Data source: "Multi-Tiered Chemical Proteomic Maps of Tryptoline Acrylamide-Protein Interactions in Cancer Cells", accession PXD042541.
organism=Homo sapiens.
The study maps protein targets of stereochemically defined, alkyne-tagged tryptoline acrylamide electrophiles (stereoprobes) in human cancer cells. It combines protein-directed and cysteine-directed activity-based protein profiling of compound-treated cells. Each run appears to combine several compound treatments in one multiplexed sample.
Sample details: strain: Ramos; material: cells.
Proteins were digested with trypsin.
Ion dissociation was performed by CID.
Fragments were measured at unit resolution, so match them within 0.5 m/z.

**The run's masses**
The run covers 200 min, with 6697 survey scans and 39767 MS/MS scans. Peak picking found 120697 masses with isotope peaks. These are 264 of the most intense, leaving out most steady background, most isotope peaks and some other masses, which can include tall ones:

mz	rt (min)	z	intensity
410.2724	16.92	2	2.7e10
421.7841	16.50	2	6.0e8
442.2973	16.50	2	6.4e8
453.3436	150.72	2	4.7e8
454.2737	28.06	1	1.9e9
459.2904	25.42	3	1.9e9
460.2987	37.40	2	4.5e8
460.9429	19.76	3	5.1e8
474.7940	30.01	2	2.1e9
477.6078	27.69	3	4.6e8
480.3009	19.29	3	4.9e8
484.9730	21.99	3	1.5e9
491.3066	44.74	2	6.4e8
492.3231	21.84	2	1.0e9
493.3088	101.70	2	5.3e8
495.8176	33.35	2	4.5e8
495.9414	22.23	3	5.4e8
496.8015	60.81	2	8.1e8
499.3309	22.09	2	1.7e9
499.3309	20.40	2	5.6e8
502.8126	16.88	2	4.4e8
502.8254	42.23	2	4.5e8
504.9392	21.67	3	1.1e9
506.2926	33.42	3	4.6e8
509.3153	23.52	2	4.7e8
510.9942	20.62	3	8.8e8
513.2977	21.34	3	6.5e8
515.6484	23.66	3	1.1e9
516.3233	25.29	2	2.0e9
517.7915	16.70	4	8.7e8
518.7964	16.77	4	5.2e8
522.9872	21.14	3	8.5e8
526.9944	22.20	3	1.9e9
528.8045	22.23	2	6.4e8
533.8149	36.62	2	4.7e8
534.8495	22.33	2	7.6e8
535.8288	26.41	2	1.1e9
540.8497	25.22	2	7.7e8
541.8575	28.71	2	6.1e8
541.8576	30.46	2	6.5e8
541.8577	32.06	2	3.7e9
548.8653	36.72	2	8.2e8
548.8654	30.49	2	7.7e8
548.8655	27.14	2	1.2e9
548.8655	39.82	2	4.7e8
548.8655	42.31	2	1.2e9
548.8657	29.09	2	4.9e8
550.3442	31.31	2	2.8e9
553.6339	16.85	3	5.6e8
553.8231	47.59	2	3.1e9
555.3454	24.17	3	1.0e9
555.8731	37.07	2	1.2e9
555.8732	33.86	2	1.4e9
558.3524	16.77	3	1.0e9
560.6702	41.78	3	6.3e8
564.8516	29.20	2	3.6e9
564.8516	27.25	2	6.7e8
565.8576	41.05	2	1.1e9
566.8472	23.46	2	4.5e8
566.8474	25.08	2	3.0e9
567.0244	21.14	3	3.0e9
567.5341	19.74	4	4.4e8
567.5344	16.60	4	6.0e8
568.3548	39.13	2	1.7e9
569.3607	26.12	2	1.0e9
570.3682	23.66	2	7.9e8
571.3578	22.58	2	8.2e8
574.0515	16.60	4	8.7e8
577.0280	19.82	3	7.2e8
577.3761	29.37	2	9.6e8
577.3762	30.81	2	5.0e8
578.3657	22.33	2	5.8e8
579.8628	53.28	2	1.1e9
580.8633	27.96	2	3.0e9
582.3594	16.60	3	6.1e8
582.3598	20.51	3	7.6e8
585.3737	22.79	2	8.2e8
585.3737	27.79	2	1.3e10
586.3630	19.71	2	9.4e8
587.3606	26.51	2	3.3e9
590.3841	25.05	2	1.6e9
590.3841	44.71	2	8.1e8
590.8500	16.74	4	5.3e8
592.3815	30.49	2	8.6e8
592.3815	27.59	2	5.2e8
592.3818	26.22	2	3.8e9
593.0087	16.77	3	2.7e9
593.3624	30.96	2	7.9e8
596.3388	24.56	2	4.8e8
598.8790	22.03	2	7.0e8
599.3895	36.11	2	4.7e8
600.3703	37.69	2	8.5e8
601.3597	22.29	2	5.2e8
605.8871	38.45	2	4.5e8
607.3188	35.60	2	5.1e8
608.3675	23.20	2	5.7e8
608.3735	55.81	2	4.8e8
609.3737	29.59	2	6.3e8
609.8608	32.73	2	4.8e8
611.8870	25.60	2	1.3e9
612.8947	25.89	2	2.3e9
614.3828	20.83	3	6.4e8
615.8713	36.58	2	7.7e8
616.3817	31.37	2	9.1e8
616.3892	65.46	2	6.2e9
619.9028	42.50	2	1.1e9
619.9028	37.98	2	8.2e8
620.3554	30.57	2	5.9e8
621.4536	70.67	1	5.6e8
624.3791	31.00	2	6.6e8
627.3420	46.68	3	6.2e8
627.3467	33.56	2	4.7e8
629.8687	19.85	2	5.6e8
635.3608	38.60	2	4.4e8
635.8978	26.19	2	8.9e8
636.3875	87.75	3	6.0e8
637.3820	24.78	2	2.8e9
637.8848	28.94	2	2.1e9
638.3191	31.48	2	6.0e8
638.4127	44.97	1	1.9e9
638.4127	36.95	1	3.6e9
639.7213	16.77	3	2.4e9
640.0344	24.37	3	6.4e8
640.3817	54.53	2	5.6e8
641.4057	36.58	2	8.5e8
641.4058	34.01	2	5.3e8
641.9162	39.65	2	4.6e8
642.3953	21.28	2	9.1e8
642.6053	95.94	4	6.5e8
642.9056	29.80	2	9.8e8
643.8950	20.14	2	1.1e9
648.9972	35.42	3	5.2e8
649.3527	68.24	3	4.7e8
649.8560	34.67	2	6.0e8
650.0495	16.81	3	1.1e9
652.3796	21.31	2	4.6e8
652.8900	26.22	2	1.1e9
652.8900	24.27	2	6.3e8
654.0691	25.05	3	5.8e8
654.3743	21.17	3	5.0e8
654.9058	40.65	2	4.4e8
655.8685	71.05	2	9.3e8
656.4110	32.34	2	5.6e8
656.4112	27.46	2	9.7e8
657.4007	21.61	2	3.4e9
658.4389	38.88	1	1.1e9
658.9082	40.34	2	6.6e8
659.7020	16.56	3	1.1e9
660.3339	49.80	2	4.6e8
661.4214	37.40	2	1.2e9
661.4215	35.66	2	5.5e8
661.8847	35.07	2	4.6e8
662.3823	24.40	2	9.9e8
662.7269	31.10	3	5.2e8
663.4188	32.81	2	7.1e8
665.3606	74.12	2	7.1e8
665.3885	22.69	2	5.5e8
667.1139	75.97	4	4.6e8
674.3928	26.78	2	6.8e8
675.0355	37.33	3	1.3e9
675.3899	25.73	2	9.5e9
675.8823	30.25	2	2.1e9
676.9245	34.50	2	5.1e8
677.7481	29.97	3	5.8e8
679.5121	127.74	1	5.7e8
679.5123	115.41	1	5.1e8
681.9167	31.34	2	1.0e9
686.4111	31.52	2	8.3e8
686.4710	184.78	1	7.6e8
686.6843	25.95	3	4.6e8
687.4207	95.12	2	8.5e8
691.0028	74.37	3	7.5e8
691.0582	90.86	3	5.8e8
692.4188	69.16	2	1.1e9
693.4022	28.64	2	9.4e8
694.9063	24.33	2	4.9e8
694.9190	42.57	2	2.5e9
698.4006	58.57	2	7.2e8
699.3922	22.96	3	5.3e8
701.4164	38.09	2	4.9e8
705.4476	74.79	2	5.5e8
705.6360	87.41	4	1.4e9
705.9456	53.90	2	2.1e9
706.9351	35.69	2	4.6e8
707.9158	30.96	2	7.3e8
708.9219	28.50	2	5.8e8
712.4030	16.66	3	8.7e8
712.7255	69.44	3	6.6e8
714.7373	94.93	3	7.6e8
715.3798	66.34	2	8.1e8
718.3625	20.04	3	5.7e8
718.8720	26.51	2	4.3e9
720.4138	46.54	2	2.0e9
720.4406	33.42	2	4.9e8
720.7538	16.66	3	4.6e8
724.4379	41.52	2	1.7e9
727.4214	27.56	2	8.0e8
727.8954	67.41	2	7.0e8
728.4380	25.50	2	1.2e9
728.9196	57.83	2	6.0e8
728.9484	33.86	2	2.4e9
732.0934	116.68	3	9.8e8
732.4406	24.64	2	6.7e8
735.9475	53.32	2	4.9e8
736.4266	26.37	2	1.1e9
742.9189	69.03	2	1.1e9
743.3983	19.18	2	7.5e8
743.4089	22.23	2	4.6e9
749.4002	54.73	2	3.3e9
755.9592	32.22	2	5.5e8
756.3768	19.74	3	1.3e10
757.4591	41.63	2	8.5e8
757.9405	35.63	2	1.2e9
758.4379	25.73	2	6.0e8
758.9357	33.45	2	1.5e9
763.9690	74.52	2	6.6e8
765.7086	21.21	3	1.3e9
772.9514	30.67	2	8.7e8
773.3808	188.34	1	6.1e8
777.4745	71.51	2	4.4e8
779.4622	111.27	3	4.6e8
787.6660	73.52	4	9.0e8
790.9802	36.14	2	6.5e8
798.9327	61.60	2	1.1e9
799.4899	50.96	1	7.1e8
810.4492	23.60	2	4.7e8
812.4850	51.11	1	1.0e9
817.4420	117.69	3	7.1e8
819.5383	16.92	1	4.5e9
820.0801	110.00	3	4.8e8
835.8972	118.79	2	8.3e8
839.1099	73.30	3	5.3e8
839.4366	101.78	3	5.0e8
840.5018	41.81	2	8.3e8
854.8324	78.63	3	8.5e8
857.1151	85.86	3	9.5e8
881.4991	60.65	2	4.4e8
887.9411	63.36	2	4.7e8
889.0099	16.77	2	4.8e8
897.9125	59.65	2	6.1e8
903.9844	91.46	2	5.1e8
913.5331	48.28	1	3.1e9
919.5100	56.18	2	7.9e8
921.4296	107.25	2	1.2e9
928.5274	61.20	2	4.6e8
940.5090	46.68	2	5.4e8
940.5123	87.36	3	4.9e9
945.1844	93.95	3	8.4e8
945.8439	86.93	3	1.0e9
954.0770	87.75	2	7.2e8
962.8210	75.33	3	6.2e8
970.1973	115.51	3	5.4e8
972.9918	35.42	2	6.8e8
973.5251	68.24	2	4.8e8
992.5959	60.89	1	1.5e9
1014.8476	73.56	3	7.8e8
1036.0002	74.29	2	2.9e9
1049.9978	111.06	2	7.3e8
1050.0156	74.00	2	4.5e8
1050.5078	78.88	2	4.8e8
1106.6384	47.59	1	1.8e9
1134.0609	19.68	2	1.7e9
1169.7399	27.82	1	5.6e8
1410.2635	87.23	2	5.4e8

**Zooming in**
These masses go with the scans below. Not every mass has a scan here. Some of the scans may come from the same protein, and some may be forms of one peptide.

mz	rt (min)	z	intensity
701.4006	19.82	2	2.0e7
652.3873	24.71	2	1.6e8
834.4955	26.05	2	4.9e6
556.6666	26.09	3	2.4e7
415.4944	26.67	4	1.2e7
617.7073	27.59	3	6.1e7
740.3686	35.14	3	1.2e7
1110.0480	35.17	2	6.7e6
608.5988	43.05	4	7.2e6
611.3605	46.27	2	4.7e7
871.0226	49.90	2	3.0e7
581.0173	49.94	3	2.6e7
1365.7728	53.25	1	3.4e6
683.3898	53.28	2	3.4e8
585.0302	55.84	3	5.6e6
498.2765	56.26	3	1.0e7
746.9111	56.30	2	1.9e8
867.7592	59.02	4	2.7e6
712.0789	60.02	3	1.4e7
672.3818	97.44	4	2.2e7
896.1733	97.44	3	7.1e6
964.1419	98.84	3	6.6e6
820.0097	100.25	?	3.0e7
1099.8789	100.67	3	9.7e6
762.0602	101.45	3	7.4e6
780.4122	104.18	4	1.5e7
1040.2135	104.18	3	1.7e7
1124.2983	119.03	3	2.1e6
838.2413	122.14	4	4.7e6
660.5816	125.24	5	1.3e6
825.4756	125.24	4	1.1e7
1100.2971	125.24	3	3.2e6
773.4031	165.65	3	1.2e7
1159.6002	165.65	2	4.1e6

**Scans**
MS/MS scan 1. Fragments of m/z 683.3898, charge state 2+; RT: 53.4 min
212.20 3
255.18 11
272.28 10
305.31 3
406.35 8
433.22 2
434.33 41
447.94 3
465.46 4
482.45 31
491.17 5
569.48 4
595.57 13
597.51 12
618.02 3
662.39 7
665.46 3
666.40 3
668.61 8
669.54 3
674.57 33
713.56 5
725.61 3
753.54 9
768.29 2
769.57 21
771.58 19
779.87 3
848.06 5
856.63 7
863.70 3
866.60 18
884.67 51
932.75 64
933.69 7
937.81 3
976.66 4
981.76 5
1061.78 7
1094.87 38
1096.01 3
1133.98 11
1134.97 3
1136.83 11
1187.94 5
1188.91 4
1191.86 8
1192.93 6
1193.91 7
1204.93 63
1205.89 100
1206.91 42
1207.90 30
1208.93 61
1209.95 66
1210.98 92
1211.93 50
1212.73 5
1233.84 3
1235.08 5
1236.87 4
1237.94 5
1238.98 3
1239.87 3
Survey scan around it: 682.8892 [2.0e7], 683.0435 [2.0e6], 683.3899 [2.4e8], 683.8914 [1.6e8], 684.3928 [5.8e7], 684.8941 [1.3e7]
Interpretation: [TMTpro]-EYSSLPLPR, firm, 99%
Source protein: Inositol 1,4,5-triphosphate receptor associated 2 (IRAG2, Q12912)
Peak labels: y2 at 272.28; a1 at 406.35; b1 at 434.33; y4-NH3 at 465.46; y4 at 482.45; a2 at 569.48; y5 at 595.57; b2 at 597.51; y6-NH3 at 665.46; prec-H2O++ at 674.57; b4-H2O at 753.54; y7 at 769.57; b4 at 771.58; a5 at 856.63; b5-H2O at 866.60; b5 at 884.67; y8 at 932.75; y8 isotope at 933.69; b6 at 981.76; b7 at 1094.87; b7 isotope at 1096.01; b8 at 1191.86; b8 isotope at 1192.93

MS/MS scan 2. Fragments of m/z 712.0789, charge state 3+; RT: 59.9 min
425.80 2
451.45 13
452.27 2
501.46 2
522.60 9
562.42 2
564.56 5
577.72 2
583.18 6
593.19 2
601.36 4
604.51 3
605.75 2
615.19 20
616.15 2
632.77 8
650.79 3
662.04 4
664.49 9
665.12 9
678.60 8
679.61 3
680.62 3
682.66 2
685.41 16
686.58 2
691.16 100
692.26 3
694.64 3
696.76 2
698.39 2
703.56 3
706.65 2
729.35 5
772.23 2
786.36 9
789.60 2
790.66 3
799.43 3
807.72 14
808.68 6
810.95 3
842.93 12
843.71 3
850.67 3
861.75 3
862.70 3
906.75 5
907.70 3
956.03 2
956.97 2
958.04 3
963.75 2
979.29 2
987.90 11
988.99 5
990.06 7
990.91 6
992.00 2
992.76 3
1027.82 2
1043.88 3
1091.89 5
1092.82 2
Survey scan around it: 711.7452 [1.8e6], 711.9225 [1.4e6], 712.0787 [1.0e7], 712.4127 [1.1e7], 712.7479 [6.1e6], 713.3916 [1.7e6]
Interpretation: [TMTpro]-AVEVM[Oxidation]IQHVENLK[TMTpro], firm, 99%
Source protein: Inositol 1,4,5-triphosphate receptor associated 2 (IRAG2, Q12912)
Peak labels: y1 at 451.45; y1 isotope at 452.27; y6++ at 522.60; y2 at 564.56; b3 at 604.51; b8++ at 615.19; b9++ at 664.49; y3 at 678.60; y3 isotope at 679.61; b4 at 703.56; b11++ at 786.36; y4-H2O at 789.60; y4-NH3 at 790.66; y4 at 807.72; y4 isotope at 808.68; b12++ at 842.93; b5 at 850.67; y5 at 906.75; y5 isotope at 907.70; b6 at 963.75; y6 at 1043.88; b7 at 1091.89; b7 isotope at 1092.82

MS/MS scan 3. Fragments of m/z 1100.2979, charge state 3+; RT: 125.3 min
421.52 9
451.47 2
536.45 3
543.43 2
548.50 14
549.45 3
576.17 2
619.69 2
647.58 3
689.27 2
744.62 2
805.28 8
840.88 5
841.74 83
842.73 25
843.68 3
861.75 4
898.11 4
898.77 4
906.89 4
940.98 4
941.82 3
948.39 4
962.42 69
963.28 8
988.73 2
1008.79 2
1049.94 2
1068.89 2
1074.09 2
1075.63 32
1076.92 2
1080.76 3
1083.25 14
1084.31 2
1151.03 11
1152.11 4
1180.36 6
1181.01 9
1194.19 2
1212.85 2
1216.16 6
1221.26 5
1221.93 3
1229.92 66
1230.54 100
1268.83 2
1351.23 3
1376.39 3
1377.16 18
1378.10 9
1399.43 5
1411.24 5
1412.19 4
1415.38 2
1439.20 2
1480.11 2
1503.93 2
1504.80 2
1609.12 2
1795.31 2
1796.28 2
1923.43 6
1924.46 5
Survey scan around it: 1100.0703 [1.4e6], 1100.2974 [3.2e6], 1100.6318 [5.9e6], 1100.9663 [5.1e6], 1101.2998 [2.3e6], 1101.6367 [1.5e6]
Interpretation: [TMTpro]-EK[TMTpro]EELIEEWQPEPLVPPVPK[TMTpro], firm, 99%
Source protein: Serine palmitoyltransferase 1 (SPTLC1, O15269)
Peak labels: y5++ at 421.52; y2 at 548.50; y2 isotope at 549.45; y8++ at 576.17; y3 at 647.58; y10++ at 689.27; b8++ at 805.28; y5 at 841.74; y5 isotope at 842.73; y6 at 940.98; y6 isotope at 941.82; b10++ at 962.42; y8 at 1151.03; y8 isotope at 1152.11; b14++ at 1180.36; b15++ at 1229.92; b6 at 1351.23; b18++ at 1376.39; y10 at 1377.16; y10 isotope at 1378.10; b7 at 1480.11; b8 at 1609.12; b9 at 1795.31; b9 isotope at 1796.28; b10 at 1923.43; b10 isotope at 1924.46

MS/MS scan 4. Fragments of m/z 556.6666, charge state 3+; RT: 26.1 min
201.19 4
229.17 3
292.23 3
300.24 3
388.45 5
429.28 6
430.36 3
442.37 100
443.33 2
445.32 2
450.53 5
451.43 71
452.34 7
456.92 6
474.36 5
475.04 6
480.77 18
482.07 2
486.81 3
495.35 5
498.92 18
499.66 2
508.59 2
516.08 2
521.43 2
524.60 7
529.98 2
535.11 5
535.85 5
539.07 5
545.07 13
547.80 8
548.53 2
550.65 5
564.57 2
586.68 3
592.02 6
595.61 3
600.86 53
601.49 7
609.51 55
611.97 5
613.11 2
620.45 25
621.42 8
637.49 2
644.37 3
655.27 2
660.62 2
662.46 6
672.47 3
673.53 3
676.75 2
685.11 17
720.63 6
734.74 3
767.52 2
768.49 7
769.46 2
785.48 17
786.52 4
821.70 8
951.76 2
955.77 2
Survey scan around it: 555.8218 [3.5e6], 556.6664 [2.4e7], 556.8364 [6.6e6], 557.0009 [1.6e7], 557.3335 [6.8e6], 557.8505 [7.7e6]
Interpretation: DLAEENLK[TMTpro]K[TMTpro], firm, 99%
Source protein: Inositol 1,4,5-triphosphate receptor associated 2 (IRAG2, Q12912)
Peak labels: a2 at 201.19; b2 at 229.17; b3 at 300.24; b4 at 429.28; y2++ at 442.37; y1 at 451.43; y1 isotope at 452.34; y7+++ at 480.77; y3++ at 498.92; b8++ at 609.51; y5++ at 620.45; b6 at 672.47; y6++ at 685.11; y7++ at 720.63; b7 at 785.48; b7 isotope at 786.52

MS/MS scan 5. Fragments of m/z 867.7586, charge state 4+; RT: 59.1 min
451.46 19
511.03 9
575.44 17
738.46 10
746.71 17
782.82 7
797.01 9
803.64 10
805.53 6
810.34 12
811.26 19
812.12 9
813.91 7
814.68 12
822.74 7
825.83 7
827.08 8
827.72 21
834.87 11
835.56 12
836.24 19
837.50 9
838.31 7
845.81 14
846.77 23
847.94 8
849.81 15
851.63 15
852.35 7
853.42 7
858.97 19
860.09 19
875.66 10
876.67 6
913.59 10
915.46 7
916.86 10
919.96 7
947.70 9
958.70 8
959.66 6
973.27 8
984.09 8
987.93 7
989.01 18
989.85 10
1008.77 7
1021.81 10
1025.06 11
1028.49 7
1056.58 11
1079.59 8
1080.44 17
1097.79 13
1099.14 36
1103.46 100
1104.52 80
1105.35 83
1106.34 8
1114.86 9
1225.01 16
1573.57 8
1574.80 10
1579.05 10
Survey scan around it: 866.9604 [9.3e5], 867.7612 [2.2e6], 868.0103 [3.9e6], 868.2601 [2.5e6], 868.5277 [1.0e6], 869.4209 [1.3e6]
Interpretation: [TMTpro]-TILNLEAK[TMTpro]EEPETIEEHK[TMTpro]K[TMTpro], firm, 99%
Source protein: Inositol 1,4,5-triphosphate receptor associated 2 (IRAG2, Q12912)
Peak labels: y1 at 451.46; y3++ at 511.03; b4 or b8++ at 746.71; b9++ at 811.26; y13+++ at 827.72; b10++ at 875.66; b16++ at 1225.01

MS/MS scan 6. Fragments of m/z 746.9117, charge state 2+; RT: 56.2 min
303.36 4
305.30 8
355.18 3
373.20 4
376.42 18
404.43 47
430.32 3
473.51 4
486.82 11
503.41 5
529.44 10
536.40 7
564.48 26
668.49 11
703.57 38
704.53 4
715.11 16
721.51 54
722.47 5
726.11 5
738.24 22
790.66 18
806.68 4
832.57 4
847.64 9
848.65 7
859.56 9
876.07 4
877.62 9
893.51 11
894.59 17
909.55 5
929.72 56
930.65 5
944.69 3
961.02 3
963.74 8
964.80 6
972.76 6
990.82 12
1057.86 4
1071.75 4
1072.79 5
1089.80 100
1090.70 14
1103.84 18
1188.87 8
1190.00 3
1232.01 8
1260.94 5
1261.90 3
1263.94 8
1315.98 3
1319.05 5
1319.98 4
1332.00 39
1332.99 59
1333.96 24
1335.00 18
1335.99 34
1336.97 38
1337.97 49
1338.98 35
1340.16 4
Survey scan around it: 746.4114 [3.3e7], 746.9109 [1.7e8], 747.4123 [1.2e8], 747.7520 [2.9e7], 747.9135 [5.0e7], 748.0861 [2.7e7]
Interpretation: [TMTpro]-VC[Carbamidomethyl]PESLLQSR, firm, 99%
Source protein: Inositol 1,4,5-triphosphate receptor associated 2 (IRAG2, Q12912)
Peak labels: a1 at 376.42; b1 at 404.43; y4 at 503.41; b2 at 564.48; y6 at 703.57; y6 isotope at 704.53; prec-H2O++ at 738.24; b4 at 790.66; y7 at 832.57; b5-H2O at 859.56; b5 at 877.62; y8 at 929.72; y8 isotope at 930.65; b6-H2O at 972.76; b6 at 990.82; y9-H2O at 1071.75; y9-NH3 at 1072.79; y9 at 1089.80; y9 isotope at 1090.70; b7 at 1103.84

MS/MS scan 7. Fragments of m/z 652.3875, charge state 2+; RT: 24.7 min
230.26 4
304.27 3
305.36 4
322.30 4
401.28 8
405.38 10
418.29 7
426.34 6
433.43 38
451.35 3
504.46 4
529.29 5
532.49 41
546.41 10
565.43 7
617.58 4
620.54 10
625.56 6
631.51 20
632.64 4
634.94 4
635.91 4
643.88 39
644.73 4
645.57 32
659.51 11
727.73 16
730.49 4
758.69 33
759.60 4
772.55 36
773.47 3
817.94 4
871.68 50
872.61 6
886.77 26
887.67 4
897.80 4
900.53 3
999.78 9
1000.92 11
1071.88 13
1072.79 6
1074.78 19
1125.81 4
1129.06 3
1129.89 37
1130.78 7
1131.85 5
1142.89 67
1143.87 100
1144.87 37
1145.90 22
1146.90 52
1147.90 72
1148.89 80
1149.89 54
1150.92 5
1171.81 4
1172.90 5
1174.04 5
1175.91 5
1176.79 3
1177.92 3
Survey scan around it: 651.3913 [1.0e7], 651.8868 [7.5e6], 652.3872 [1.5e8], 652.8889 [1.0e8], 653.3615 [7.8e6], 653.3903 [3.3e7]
Interpretation: [TMTpro]-QVLLQNER, firm, 99%
Source protein: Inositol 1,4,5-triphosphate receptor associated 2 (IRAG2, Q12912)
Peak labels: y2 at 304.27; y3-NH3 at 401.28; a1 at 405.38; y3 at 418.29; b1 at 433.43; a2 at 504.46; y4-NH3 at 529.29; b2 at 532.49; y4 at 546.41; a3 at 617.58; prec-H2O++ at 643.88; b3 at 645.57; y5 at 659.51; b4 at 758.69; b4 isotope at 759.60; y6 at 772.55; y6 isotope at 773.47; y7 at 871.68; y7 isotope at 872.61; b5 at 886.77; b5 isotope at 887.67; b6 at 1000.92; b7 at 1129.89; b7 isotope at 1130.78

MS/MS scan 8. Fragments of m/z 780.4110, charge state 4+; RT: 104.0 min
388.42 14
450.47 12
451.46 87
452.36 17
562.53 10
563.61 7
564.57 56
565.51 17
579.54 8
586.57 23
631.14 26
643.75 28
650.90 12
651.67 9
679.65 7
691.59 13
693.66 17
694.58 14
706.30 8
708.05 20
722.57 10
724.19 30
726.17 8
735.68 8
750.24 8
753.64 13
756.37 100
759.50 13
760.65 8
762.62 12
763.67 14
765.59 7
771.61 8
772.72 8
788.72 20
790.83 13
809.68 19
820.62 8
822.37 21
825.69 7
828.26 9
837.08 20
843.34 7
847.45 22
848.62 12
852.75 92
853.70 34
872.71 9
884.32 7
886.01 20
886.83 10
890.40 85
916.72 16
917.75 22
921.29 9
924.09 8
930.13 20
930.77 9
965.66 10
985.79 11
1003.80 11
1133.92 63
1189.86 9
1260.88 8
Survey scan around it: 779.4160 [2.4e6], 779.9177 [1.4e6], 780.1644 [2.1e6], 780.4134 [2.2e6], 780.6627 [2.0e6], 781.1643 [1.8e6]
Interpretation: [TMTpro]-FISTYSWADAEEEK[TMTpro]C[Carbamidomethyl]ELK[TMTpro], firm, 99%
Source protein: Inositol 1,4,5-triphosphate receptor associated 2 (IRAG2, Q12912)
Peak labels: y1 at 451.46; y2 at 564.57; y5++ at 643.75; b9-H2O++ at 679.65; y3 at 693.66; y12+++ at 706.30; y6++ at 708.05; b10++ at 724.19; b4-H2O at 735.68; b4 at 753.64; b11++ at 788.72; y8++ at 837.08; y9++ at 872.71; b5 at 916.72; b13++ at 917.75; y10++ at 930.13; y11++ at 965.66; b6 at 1003.80; b14++ at 1133.92; b7 at 1189.86; b8 at 1260.88

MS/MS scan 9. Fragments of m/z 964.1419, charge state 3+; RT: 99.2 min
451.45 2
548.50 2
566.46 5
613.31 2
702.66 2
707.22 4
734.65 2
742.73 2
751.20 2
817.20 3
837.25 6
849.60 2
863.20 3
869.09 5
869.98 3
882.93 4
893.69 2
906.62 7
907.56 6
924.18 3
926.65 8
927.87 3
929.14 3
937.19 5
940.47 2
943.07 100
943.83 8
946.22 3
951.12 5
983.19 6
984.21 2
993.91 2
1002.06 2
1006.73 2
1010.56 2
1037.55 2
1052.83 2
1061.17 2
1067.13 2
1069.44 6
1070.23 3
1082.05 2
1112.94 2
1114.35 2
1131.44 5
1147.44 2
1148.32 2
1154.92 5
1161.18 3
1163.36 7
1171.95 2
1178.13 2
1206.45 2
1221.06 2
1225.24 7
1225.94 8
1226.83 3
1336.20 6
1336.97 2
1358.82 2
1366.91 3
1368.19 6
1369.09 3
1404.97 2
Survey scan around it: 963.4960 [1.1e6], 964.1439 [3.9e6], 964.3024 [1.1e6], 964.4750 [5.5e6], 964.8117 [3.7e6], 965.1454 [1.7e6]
Interpretation: unknown

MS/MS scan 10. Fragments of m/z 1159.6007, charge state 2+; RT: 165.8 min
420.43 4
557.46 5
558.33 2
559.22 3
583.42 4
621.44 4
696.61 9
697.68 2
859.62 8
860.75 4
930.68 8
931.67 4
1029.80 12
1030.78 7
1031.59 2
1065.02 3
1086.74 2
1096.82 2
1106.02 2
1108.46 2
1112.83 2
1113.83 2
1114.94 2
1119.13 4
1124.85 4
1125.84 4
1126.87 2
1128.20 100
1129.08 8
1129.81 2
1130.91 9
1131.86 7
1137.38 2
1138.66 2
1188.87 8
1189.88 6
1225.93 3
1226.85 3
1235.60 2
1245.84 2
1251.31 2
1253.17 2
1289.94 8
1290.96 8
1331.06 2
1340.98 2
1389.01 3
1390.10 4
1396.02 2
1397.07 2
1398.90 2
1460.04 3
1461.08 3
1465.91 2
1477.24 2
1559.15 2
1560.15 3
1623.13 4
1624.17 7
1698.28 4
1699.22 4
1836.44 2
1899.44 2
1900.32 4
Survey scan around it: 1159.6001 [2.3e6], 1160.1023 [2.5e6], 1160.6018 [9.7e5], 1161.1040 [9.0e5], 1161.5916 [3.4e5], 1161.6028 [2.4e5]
Interpretation: [TMTpro]-DYIYAVTPLLEDALM[Oxidation]DR, firm, 99%
Source protein: Splicing factor 3B subunit 1 (SF3B1, O75533)
Peak labels: b2 at 583.42; y5 at 621.44; b3 at 696.61; b3 isotope at 697.68; b4 at 859.62; b4 isotope at 860.75; b5 at 930.68; b5 isotope at 931.67; b6 at 1029.80; b6 isotope at 1030.78; b7-H2O at 1112.83; b7-NH3 at 1113.83; b7-NH3 isotope at 1114.94; b7 at 1130.91; b7 isotope at 1131.86; y10 at 1188.87; y10 isotope at 1189.88; y11 at 1289.94; b9 at 1340.98; y12 at 1389.01; y13 at 1460.04; y13 isotope at 1461.08; y14 at 1623.13; b12 at 1698.28; b12 isotope at 1699.22

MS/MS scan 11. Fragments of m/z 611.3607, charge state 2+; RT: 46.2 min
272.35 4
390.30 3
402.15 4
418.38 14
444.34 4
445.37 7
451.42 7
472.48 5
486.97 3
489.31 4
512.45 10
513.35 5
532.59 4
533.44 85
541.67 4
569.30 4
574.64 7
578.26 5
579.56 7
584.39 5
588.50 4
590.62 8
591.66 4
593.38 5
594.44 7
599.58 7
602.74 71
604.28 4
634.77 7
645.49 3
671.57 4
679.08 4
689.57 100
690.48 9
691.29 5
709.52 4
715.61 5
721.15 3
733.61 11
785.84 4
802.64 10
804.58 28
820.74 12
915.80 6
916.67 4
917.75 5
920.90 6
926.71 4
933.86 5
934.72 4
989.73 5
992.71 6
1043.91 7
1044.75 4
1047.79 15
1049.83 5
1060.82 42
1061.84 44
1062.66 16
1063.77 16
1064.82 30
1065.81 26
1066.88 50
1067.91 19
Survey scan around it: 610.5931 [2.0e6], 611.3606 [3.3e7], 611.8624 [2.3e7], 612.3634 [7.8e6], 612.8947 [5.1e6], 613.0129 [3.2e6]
Interpretation: [TMTpro]-IDSLSLNR, firm, 98%
Source protein: Putative protein SNX29P2 (SNX29P2, Q8IUI4)
Peak labels: y2-NH3 at 272.35; b1 at 418.38; y4-NH3 at 472.48; b2 at 533.44; prec-H2O++ at 602.74; y6-H2O at 671.57; y6 at 689.57; y6 isotope at 690.48; b4-H2O at 715.61; b4 at 733.61; b5-H2O at 802.64; y7 at 804.58; b5 at 820.74; b7 at 1047.79

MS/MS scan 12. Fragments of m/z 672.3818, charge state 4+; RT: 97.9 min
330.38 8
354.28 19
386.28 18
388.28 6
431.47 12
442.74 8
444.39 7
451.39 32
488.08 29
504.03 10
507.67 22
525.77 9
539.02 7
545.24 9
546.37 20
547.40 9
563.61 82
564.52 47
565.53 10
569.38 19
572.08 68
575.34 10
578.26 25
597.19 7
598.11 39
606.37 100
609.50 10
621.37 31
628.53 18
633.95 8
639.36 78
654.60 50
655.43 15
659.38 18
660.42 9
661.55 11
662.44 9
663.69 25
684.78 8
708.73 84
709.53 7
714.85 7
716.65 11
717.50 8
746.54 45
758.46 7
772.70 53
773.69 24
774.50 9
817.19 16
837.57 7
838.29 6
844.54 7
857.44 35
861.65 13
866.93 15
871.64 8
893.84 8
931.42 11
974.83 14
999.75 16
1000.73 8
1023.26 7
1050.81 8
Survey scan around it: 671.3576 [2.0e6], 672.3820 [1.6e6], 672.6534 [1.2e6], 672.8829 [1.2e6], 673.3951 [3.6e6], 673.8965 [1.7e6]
Compared with scan 7, this peptide measures about 1382.74 Da heavier. Shared peaks include scan 7's y4, y5, y6 and y7.
Interpretation: [TMTpro]-EHAELEELK[TMTpro]QVLLQNER, firm, 99%
Source protein: Inositol 1,4,5-triphosphate receptor associated 2 (IRAG2, Q12912)
Peak labels: y5++ at 330.38; b4++ at 386.28; b5++ at 442.74; b6++ at 507.67; y4 at 546.37; y4 isotope at 547.40; b9+++ at 563.61; b7++ at 572.08; b10+++ at 606.37; b8++ at 628.53; b11+++ or y13+++ at 639.36; y5 at 659.38; y5 isotope at 660.42; y9++ at 716.65; y6 at 772.70; y6 isotope at 773.69; y11++ at 837.57; b9++ at 844.54; y7 at 871.64; y8 at 999.75; y8 isotope at 1000.73; y14++ at 1023.26

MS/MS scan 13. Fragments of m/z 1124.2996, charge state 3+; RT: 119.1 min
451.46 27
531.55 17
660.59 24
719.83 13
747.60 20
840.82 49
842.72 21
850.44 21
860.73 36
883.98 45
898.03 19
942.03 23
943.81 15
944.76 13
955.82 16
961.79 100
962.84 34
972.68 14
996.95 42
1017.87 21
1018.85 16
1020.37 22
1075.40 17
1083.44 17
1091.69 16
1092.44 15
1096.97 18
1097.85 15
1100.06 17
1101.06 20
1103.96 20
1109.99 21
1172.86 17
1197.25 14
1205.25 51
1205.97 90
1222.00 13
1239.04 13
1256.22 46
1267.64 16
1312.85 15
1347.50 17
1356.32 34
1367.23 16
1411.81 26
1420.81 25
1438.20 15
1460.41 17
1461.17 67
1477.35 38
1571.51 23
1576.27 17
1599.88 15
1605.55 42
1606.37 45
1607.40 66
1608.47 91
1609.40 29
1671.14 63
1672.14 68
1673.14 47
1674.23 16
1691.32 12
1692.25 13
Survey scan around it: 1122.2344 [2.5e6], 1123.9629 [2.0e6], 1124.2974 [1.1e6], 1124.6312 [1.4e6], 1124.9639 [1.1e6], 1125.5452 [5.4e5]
Interpretation: [TMTpro]-LLESLTPLC[Carbamidomethyl]EDDNQAQEIIK[TMTpro]K[TMTpro] as its M+1 isotope, firm, 98%
Source protein: Inositol 1,4,5-triphosphate receptor associated 2 (IRAG2, Q12912)
Peak labels: y1 at 451.46; b2 at 531.55; b3 at 660.59; y7++ at 719.83; b4 at 747.60; y9++ at 840.82; b5-H2O at 842.72; b5 at 860.73; y2 at 883.98; b6-H2O at 943.81; y11++ at 955.82; b6 at 961.79; b6 isotope at 962.84; y3 at 996.95; y12++ at 1020.37; y4 at 1109.99; y15++ at 1205.25; y5-NH3 at 1222.00; y5 at 1239.04; y7 at 1438.20; b20++ at 1460.41

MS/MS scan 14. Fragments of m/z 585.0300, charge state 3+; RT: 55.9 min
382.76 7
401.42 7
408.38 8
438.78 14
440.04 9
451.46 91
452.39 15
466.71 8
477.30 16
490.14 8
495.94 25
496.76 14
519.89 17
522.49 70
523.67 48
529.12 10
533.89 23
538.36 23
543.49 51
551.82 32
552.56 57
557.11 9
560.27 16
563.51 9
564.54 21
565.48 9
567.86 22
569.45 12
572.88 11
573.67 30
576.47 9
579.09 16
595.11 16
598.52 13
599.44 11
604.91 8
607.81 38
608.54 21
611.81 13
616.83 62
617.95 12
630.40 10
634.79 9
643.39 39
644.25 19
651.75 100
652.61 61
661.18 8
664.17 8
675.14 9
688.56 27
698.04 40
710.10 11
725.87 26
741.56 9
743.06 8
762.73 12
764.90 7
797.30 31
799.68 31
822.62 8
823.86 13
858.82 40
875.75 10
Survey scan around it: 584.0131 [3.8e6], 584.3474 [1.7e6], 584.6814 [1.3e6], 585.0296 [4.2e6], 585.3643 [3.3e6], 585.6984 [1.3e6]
Interpretation: DK[TMTpro]TILNLEAK[TMTpro], good, 95%
Source protein: Inositol 1,4,5-triphosphate receptor associated 2 (IRAG2, Q12912)
Peak labels: y4++ at 382.76; y5++ at 440.04; y1 at 451.46; y1 isotope at 452.39; y2 at 522.49; b7++ at 551.82; b8++ at 616.83; y3 or b9++ at 651.75; b5 at 875.75

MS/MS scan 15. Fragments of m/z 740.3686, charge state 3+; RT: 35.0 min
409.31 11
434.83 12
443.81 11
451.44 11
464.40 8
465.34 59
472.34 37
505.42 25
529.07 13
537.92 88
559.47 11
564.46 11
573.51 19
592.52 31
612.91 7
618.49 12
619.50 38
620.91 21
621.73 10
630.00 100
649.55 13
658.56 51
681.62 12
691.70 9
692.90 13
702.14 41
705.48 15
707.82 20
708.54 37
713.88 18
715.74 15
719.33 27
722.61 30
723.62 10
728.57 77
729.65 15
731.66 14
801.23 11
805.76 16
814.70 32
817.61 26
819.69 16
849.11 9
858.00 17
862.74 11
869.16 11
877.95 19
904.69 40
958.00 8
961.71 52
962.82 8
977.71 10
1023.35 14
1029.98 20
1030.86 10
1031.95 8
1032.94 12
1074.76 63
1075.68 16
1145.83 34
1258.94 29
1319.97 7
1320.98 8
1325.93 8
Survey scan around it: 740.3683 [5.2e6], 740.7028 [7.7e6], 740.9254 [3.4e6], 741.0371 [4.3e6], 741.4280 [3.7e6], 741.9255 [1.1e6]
Interpretation: [TMTpro]-C[Carbamidomethyl]PGPTSGPSPGTNLSGC[Carbamidomethyl]IR, firm, 99%
Source protein: Inositol 1,4,5-triphosphate receptor associated 2 (IRAG2, Q12912)
Peak labels: b1 at 465.34; y4 at 505.42; y10++ at 537.92; b9-H2O++ at 564.46; b9++ at 573.51; y5 at 592.52; b10-H2O++ at 612.91; b3 at 619.50; y12++ at 630.00; y13++ at 658.56; y14++ at 702.14; y6 at 705.48; y16++ at 801.23; b14-H2O++ at 805.76; b14++ at 814.70; b5 at 817.61; y7 at 819.69; b15-H2O++ at 849.11; b6 at 904.69; b7 at 961.71; b7 isotope at 962.82; y9 at 977.71; b18++ at 1023.35; y10 at 1074.76; y10 isotope at 1075.68; b9 at 1145.83; y12 at 1258.94

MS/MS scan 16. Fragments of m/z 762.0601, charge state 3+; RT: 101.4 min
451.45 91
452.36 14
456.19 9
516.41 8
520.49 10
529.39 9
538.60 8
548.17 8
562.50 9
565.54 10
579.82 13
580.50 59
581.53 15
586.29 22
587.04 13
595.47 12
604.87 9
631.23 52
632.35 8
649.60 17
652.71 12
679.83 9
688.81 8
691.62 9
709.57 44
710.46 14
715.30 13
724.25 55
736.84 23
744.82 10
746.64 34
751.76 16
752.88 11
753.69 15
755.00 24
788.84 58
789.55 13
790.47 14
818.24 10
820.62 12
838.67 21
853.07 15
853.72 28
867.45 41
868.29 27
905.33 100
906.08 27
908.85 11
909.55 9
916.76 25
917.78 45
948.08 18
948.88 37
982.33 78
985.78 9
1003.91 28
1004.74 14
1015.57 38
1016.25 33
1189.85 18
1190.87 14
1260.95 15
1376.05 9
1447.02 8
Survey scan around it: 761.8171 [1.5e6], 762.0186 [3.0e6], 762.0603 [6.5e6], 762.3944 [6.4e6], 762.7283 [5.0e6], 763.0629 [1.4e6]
Compared with scan 8, this peptide measures about 834.46 Da lighter. Shared peaks include that scan's b4, b5, b6, b7, b8, b10++, b11++ and y1.
Interpretation: [TMTpro]-FISTYSWADAEEEK[TMTpro], firm, 99%
Source protein: Inositol 1,4,5-triphosphate receptor associated 2 (IRAG2, Q12912)
Peak labels: y1 at 451.45; y2-H2O at 562.50; b2 at 565.54; y2 at 580.50; y2 isotope at 581.53; b7++ at 595.47; b8++ at 631.23; b3 at 652.71; b9++ at 688.81; y3-H2O at 691.62; y3 at 709.57; y3 isotope at 710.46; b10-H2O++ at 715.30; b10++ at 724.25; b4 at 753.69; b11++ at 788.84; y4-H2O at 820.62; y4 at 838.67; b12++ at 853.07; y5 at 909.55; b5 at 916.76; b6-H2O at 985.78; b6 at 1003.91; b6 isotope at 1004.74; b7 at 1189.85; b7 isotope at 1190.87; b8 at 1260.95; b9 at 1376.05; b10 at 1447.02

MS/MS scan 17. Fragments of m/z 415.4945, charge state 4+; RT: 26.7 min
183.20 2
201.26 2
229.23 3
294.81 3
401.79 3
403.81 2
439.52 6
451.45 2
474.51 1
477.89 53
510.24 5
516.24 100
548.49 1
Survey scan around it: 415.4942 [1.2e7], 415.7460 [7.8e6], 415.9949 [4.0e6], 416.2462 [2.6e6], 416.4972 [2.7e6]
Interpretation: LDDLVRPYVHK[TMTpro], firm, 99%
Source protein: Splicing factor 3B subunit 1 (SF3B1, O75533)
Peak labels: b2 at 229.23; y2++ at 294.81; y7+++ at 401.79; y1 at 451.45; y9+++ or b8-H2O++ at 477.89; y10+++ at 516.24

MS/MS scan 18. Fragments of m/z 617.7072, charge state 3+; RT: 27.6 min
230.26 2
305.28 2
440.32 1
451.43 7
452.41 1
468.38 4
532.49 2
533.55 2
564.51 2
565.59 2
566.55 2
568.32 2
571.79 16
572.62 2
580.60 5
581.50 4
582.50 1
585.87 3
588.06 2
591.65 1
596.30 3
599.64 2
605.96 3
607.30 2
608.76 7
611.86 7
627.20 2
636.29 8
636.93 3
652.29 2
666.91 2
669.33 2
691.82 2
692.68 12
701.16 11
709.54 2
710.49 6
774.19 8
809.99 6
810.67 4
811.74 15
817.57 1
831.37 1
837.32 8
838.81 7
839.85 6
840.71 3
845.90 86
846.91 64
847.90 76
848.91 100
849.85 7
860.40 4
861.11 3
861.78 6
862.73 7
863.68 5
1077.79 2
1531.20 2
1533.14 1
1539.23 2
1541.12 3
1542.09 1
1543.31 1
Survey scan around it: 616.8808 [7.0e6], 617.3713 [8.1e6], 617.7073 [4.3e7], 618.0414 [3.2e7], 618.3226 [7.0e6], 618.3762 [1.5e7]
Interpretation: [TMTpro]-YLEK[TMTpro]EEK[TMTpro], good, 90%
Source protein: Serine palmitoyltransferase 1 (SPTLC1, O15269)
Peak labels: y1 at 451.43; y1 isotope at 452.41; b1 at 468.38; y4++ or b4++ at 571.79; y2 at 580.60; prec-H2O+++ at 611.86; b6++ at 701.16; y3 at 709.54; b3 at 710.49

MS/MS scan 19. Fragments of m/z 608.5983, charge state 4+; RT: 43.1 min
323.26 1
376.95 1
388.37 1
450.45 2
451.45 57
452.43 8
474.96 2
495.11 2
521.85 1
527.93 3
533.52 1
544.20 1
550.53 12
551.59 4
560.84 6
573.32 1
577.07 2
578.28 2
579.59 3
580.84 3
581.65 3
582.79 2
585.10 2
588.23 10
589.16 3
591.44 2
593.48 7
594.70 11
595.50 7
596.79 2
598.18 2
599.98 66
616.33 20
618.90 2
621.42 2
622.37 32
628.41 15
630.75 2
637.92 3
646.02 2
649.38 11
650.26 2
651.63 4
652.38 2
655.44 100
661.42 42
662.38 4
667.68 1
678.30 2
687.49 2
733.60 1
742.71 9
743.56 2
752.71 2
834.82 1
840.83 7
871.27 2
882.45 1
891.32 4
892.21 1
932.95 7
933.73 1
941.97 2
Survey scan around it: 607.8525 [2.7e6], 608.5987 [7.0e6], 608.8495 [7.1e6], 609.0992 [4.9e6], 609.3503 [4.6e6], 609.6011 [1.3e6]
Interpretation: [TMTpro]-EHASGDSVVSPLPVTTVK[TMTpro], firm, 99%
Source protein: Inositol 1,4,5-triphosphate receptor associated 2 (IRAG2, Q12912)
Peak labels: y1 at 451.45; y1 isotope at 452.43; y2 at 550.53; y2 isotope at 551.59; b10-H2O++ at 628.41; y3 at 651.63; b12++ at 742.71; b15++ at 891.32

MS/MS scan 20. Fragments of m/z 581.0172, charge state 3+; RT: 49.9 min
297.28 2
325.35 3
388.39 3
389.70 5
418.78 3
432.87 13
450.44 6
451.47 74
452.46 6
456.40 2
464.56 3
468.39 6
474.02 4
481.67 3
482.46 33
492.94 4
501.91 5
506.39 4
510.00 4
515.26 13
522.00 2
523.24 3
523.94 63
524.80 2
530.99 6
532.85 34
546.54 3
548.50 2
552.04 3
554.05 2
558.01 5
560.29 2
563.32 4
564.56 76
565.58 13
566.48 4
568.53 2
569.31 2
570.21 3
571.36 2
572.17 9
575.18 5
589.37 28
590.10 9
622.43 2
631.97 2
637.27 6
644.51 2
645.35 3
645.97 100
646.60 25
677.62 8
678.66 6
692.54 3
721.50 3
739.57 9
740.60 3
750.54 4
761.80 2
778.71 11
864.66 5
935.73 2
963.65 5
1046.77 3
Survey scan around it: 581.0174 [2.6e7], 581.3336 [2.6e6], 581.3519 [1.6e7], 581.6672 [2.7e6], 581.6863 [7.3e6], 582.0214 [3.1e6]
Interpretation: [TMTpro]-ESTQNVTLLK[TMTpro], firm, 99%
Source protein: Putative protein SNX29P2 (SNX29P2, Q8IUI4)
Peak labels: b5++ at 432.87; y1 at 451.47; y1 isotope at 452.46; b6++ at 482.46; b7-H2O++ at 523.94; b7++ at 532.85; y2-H2O at 546.54; y2 at 564.56; y2 isotope at 565.58; b8++ at 589.37; b3 at 622.43; b9++ at 645.97; y3 at 677.62; b4 at 750.54; y4 at 778.71; b5 at 864.66; b6 at 963.65

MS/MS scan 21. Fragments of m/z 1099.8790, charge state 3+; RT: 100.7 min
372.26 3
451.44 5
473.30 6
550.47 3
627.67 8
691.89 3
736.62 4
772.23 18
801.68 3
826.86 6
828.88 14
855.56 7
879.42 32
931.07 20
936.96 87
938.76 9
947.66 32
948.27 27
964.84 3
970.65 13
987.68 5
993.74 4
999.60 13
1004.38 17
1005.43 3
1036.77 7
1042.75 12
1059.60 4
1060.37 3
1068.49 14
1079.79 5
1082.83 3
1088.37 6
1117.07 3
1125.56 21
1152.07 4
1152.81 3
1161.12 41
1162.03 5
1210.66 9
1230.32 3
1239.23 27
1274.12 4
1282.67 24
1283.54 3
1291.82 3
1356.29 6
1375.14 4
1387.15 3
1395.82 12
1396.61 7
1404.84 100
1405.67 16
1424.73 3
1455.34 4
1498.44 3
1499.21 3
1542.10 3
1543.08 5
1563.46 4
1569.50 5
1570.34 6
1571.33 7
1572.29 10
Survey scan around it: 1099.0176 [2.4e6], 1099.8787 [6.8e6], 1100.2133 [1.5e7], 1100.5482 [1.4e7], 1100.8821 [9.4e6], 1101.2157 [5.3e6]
Interpretation: [Acetyl]-MESTPFSGVANQIHTLC[Carbamidomethyl]ERPTYGEVK[TMTpro], firm, 99%
Source protein: Inositol 1,4,5-triphosphate receptor associated 2 (IRAG2, Q12912)
Peak labels: y1 at 451.44; y2 at 550.47; y9++ at 691.89; y4 at 736.62; y10++ at 772.23; y11++ at 828.88; b8 at 879.42; y22+++ at 936.96; y13-H2O++ at 938.76; y13++ at 947.66; y23+++ at 970.65; y24+++ at 999.60; y14++ at 1004.38; y15++ at 1068.49; y16++ at 1125.56; y24++ at 1498.44

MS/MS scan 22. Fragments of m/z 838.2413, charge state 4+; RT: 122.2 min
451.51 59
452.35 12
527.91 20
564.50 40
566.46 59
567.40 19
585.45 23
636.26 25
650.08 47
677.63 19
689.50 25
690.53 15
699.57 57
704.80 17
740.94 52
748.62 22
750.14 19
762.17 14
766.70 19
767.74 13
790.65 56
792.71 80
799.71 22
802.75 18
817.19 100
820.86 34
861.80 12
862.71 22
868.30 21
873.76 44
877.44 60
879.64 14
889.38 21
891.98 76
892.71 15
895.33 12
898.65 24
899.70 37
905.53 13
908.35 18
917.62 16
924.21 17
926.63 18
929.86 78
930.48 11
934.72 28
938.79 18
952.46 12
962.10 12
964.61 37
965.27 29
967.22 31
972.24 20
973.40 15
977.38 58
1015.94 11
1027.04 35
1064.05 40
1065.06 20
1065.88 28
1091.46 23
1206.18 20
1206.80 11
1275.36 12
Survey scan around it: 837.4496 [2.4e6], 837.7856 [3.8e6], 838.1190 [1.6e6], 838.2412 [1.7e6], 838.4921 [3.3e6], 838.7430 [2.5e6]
Interpretation: [TMTpro]-SALILHDDEVTVTEDK[TMTpro]INALIK[TMTpro], firm, 99%
Source protein: Large ribosomal subunit protein P1 (RPLP1, P05386)
Peak labels: y1 at 451.51; y1 isotope at 452.35; b7++ at 527.91; y2 at 564.50; b8++ at 585.45; b9++ at 650.08; y3 at 677.63; b4 at 689.50; b4 isotope at 690.53; b10++ at 699.57; y7++ at 704.80; y4 at 748.62; b11++ at 750.14; y8++ at 762.17; b12-H2O++ at 790.65; b16+++ at 792.71; b12++ at 799.71; b5 at 802.75; y5 at 862.71; b19+++ at 891.98; y11++ at 926.63; b20+++ at 929.86; b15++ at 972.24; y12++ at 977.38; y13++ at 1027.04; y14++ at 1091.46; y16++ at 1206.18

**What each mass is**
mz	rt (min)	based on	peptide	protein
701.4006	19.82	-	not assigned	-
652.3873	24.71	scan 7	[TMTpro]-QVLLQNER	IRAG2
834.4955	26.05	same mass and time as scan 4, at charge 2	DLAEENLK[TMTpro]K[TMTpro]	IRAG2
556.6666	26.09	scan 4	DLAEENLK[TMTpro]K[TMTpro]	IRAG2
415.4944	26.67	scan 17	LDDLVRPYVHK[TMTpro]	SF3B1
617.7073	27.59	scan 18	[TMTpro]-YLEK[TMTpro]EEK[TMTpro]	SPTLC1
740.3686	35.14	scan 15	[TMTpro]-C[Carbamidomethyl]PGPTSGPSPGTNLSGC[Carbamidomethyl]IR	IRAG2
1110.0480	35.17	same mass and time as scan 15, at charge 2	[TMTpro]-C[Carbamidomethyl]PGPTSGPSPGTNLSGC[Carbamidomethyl]IR	IRAG2
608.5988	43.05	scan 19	[TMTpro]-EHASGDSVVSPLPVTTVK[TMTpro]	IRAG2
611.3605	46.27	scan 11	[TMTpro]-IDSLSLNR	SNX29P2
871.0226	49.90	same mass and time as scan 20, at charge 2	[TMTpro]-ESTQNVTLLK[TMTpro]	SNX29P2
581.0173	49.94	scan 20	[TMTpro]-ESTQNVTLLK[TMTpro]	SNX29P2
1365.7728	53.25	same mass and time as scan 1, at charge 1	[TMTpro]-EYSSLPLPR	IRAG2
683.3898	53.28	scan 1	[TMTpro]-EYSSLPLPR	IRAG2
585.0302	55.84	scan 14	DK[TMTpro]TILNLEAK[TMTpro]	IRAG2
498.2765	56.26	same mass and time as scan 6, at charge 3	[TMTpro]-VC[Carbamidomethyl]PESLLQSR	IRAG2
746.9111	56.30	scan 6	[TMTpro]-VC[Carbamidomethyl]PESLLQSR	IRAG2
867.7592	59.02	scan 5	[TMTpro]-TILNLEAK[TMTpro]EEPETIEEHK[TMTpro]K[TMTpro]	IRAG2
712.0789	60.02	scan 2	[TMTpro]-AVEVM[Oxidation]IQHVENLK[TMTpro]	IRAG2
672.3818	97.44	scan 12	[TMTpro]-EHAELEELK[TMTpro]QVLLQNER	IRAG2
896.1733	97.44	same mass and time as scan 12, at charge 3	[TMTpro]-EHAELEELK[TMTpro]QVLLQNER	IRAG2
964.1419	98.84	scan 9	not assigned	-
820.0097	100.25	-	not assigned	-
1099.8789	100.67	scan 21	[Acetyl]-MESTPFSGVANQIHTLC[Carbamidomethyl]ERPTYGEVK[TMTpro]	IRAG2
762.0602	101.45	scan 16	[TMTpro]-FISTYSWADAEEEK[TMTpro]	IRAG2
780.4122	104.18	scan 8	[TMTpro]-FISTYSWADAEEEK[TMTpro]C[Carbamidomethyl]ELK[TMTpro]	IRAG2
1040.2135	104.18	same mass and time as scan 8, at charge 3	[TMTpro]-FISTYSWADAEEEK[TMTpro]C[Carbamidomethyl]ELK[TMTpro]	IRAG2
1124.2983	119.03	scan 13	[TMTpro]-LLESLTPLC[Carbamidomethyl]EDDNQAQEIIK[TMTpro]K[TMTpro] as its M+1 isotope	IRAG2
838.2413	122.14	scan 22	[TMTpro]-SALILHDDEVTVTEDK[TMTpro]INALIK[TMTpro]	RPLP1
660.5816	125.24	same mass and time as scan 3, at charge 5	[TMTpro]-EK[TMTpro]EELIEEWQPEPLVPPVPK[TMTpro]	SPTLC1
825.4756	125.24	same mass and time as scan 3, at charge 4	[TMTpro]-EK[TMTpro]EELIEEWQPEPLVPPVPK[TMTpro]	SPTLC1
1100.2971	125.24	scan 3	[TMTpro]-EK[TMTpro]EELIEEWQPEPLVPPVPK[TMTpro]	SPTLC1
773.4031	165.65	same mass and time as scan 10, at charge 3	[TMTpro]-DYIYAVTPLLEDALM[Oxidation]DR	SF3B1
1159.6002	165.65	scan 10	[TMTpro]-DYIYAVTPLLEDALM[Oxidation]DR	SF3B1

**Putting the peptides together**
- Scans 1, 2, 4, 5, 6, 7, 8, 12, 13, 14, 15, 16, 19 and 21: 14 peptides of Inositol 1,4,5-triphosphate receptor associated 2 (IRAG2, Q12912). These scans cover residues 1-26, 38-56, 71-89, 155-193, 240-248, 256-276, 310-322, 328-344 and 422-439 of its 555 residues.
- Scans 3 and 18: 2 peptides of Serine palmitoyltransferase 1 (SPTLC1, O15269). These scans cover residues 56-75 and 431-437 of its 473 residues.
- Scans 10 and 17: 2 peptides of Splicing factor 3B subunit 1 (SF3B1, O75533). These scans cover residues 563-573 and 1164-1180 of its 1304 residues.
- Scans 11 and 20: 2 peptides of Putative protein SNX29P2 (SNX29P2, Q8IUI4). These scans cover residues 46-55 and 173-180 of its 249 residues.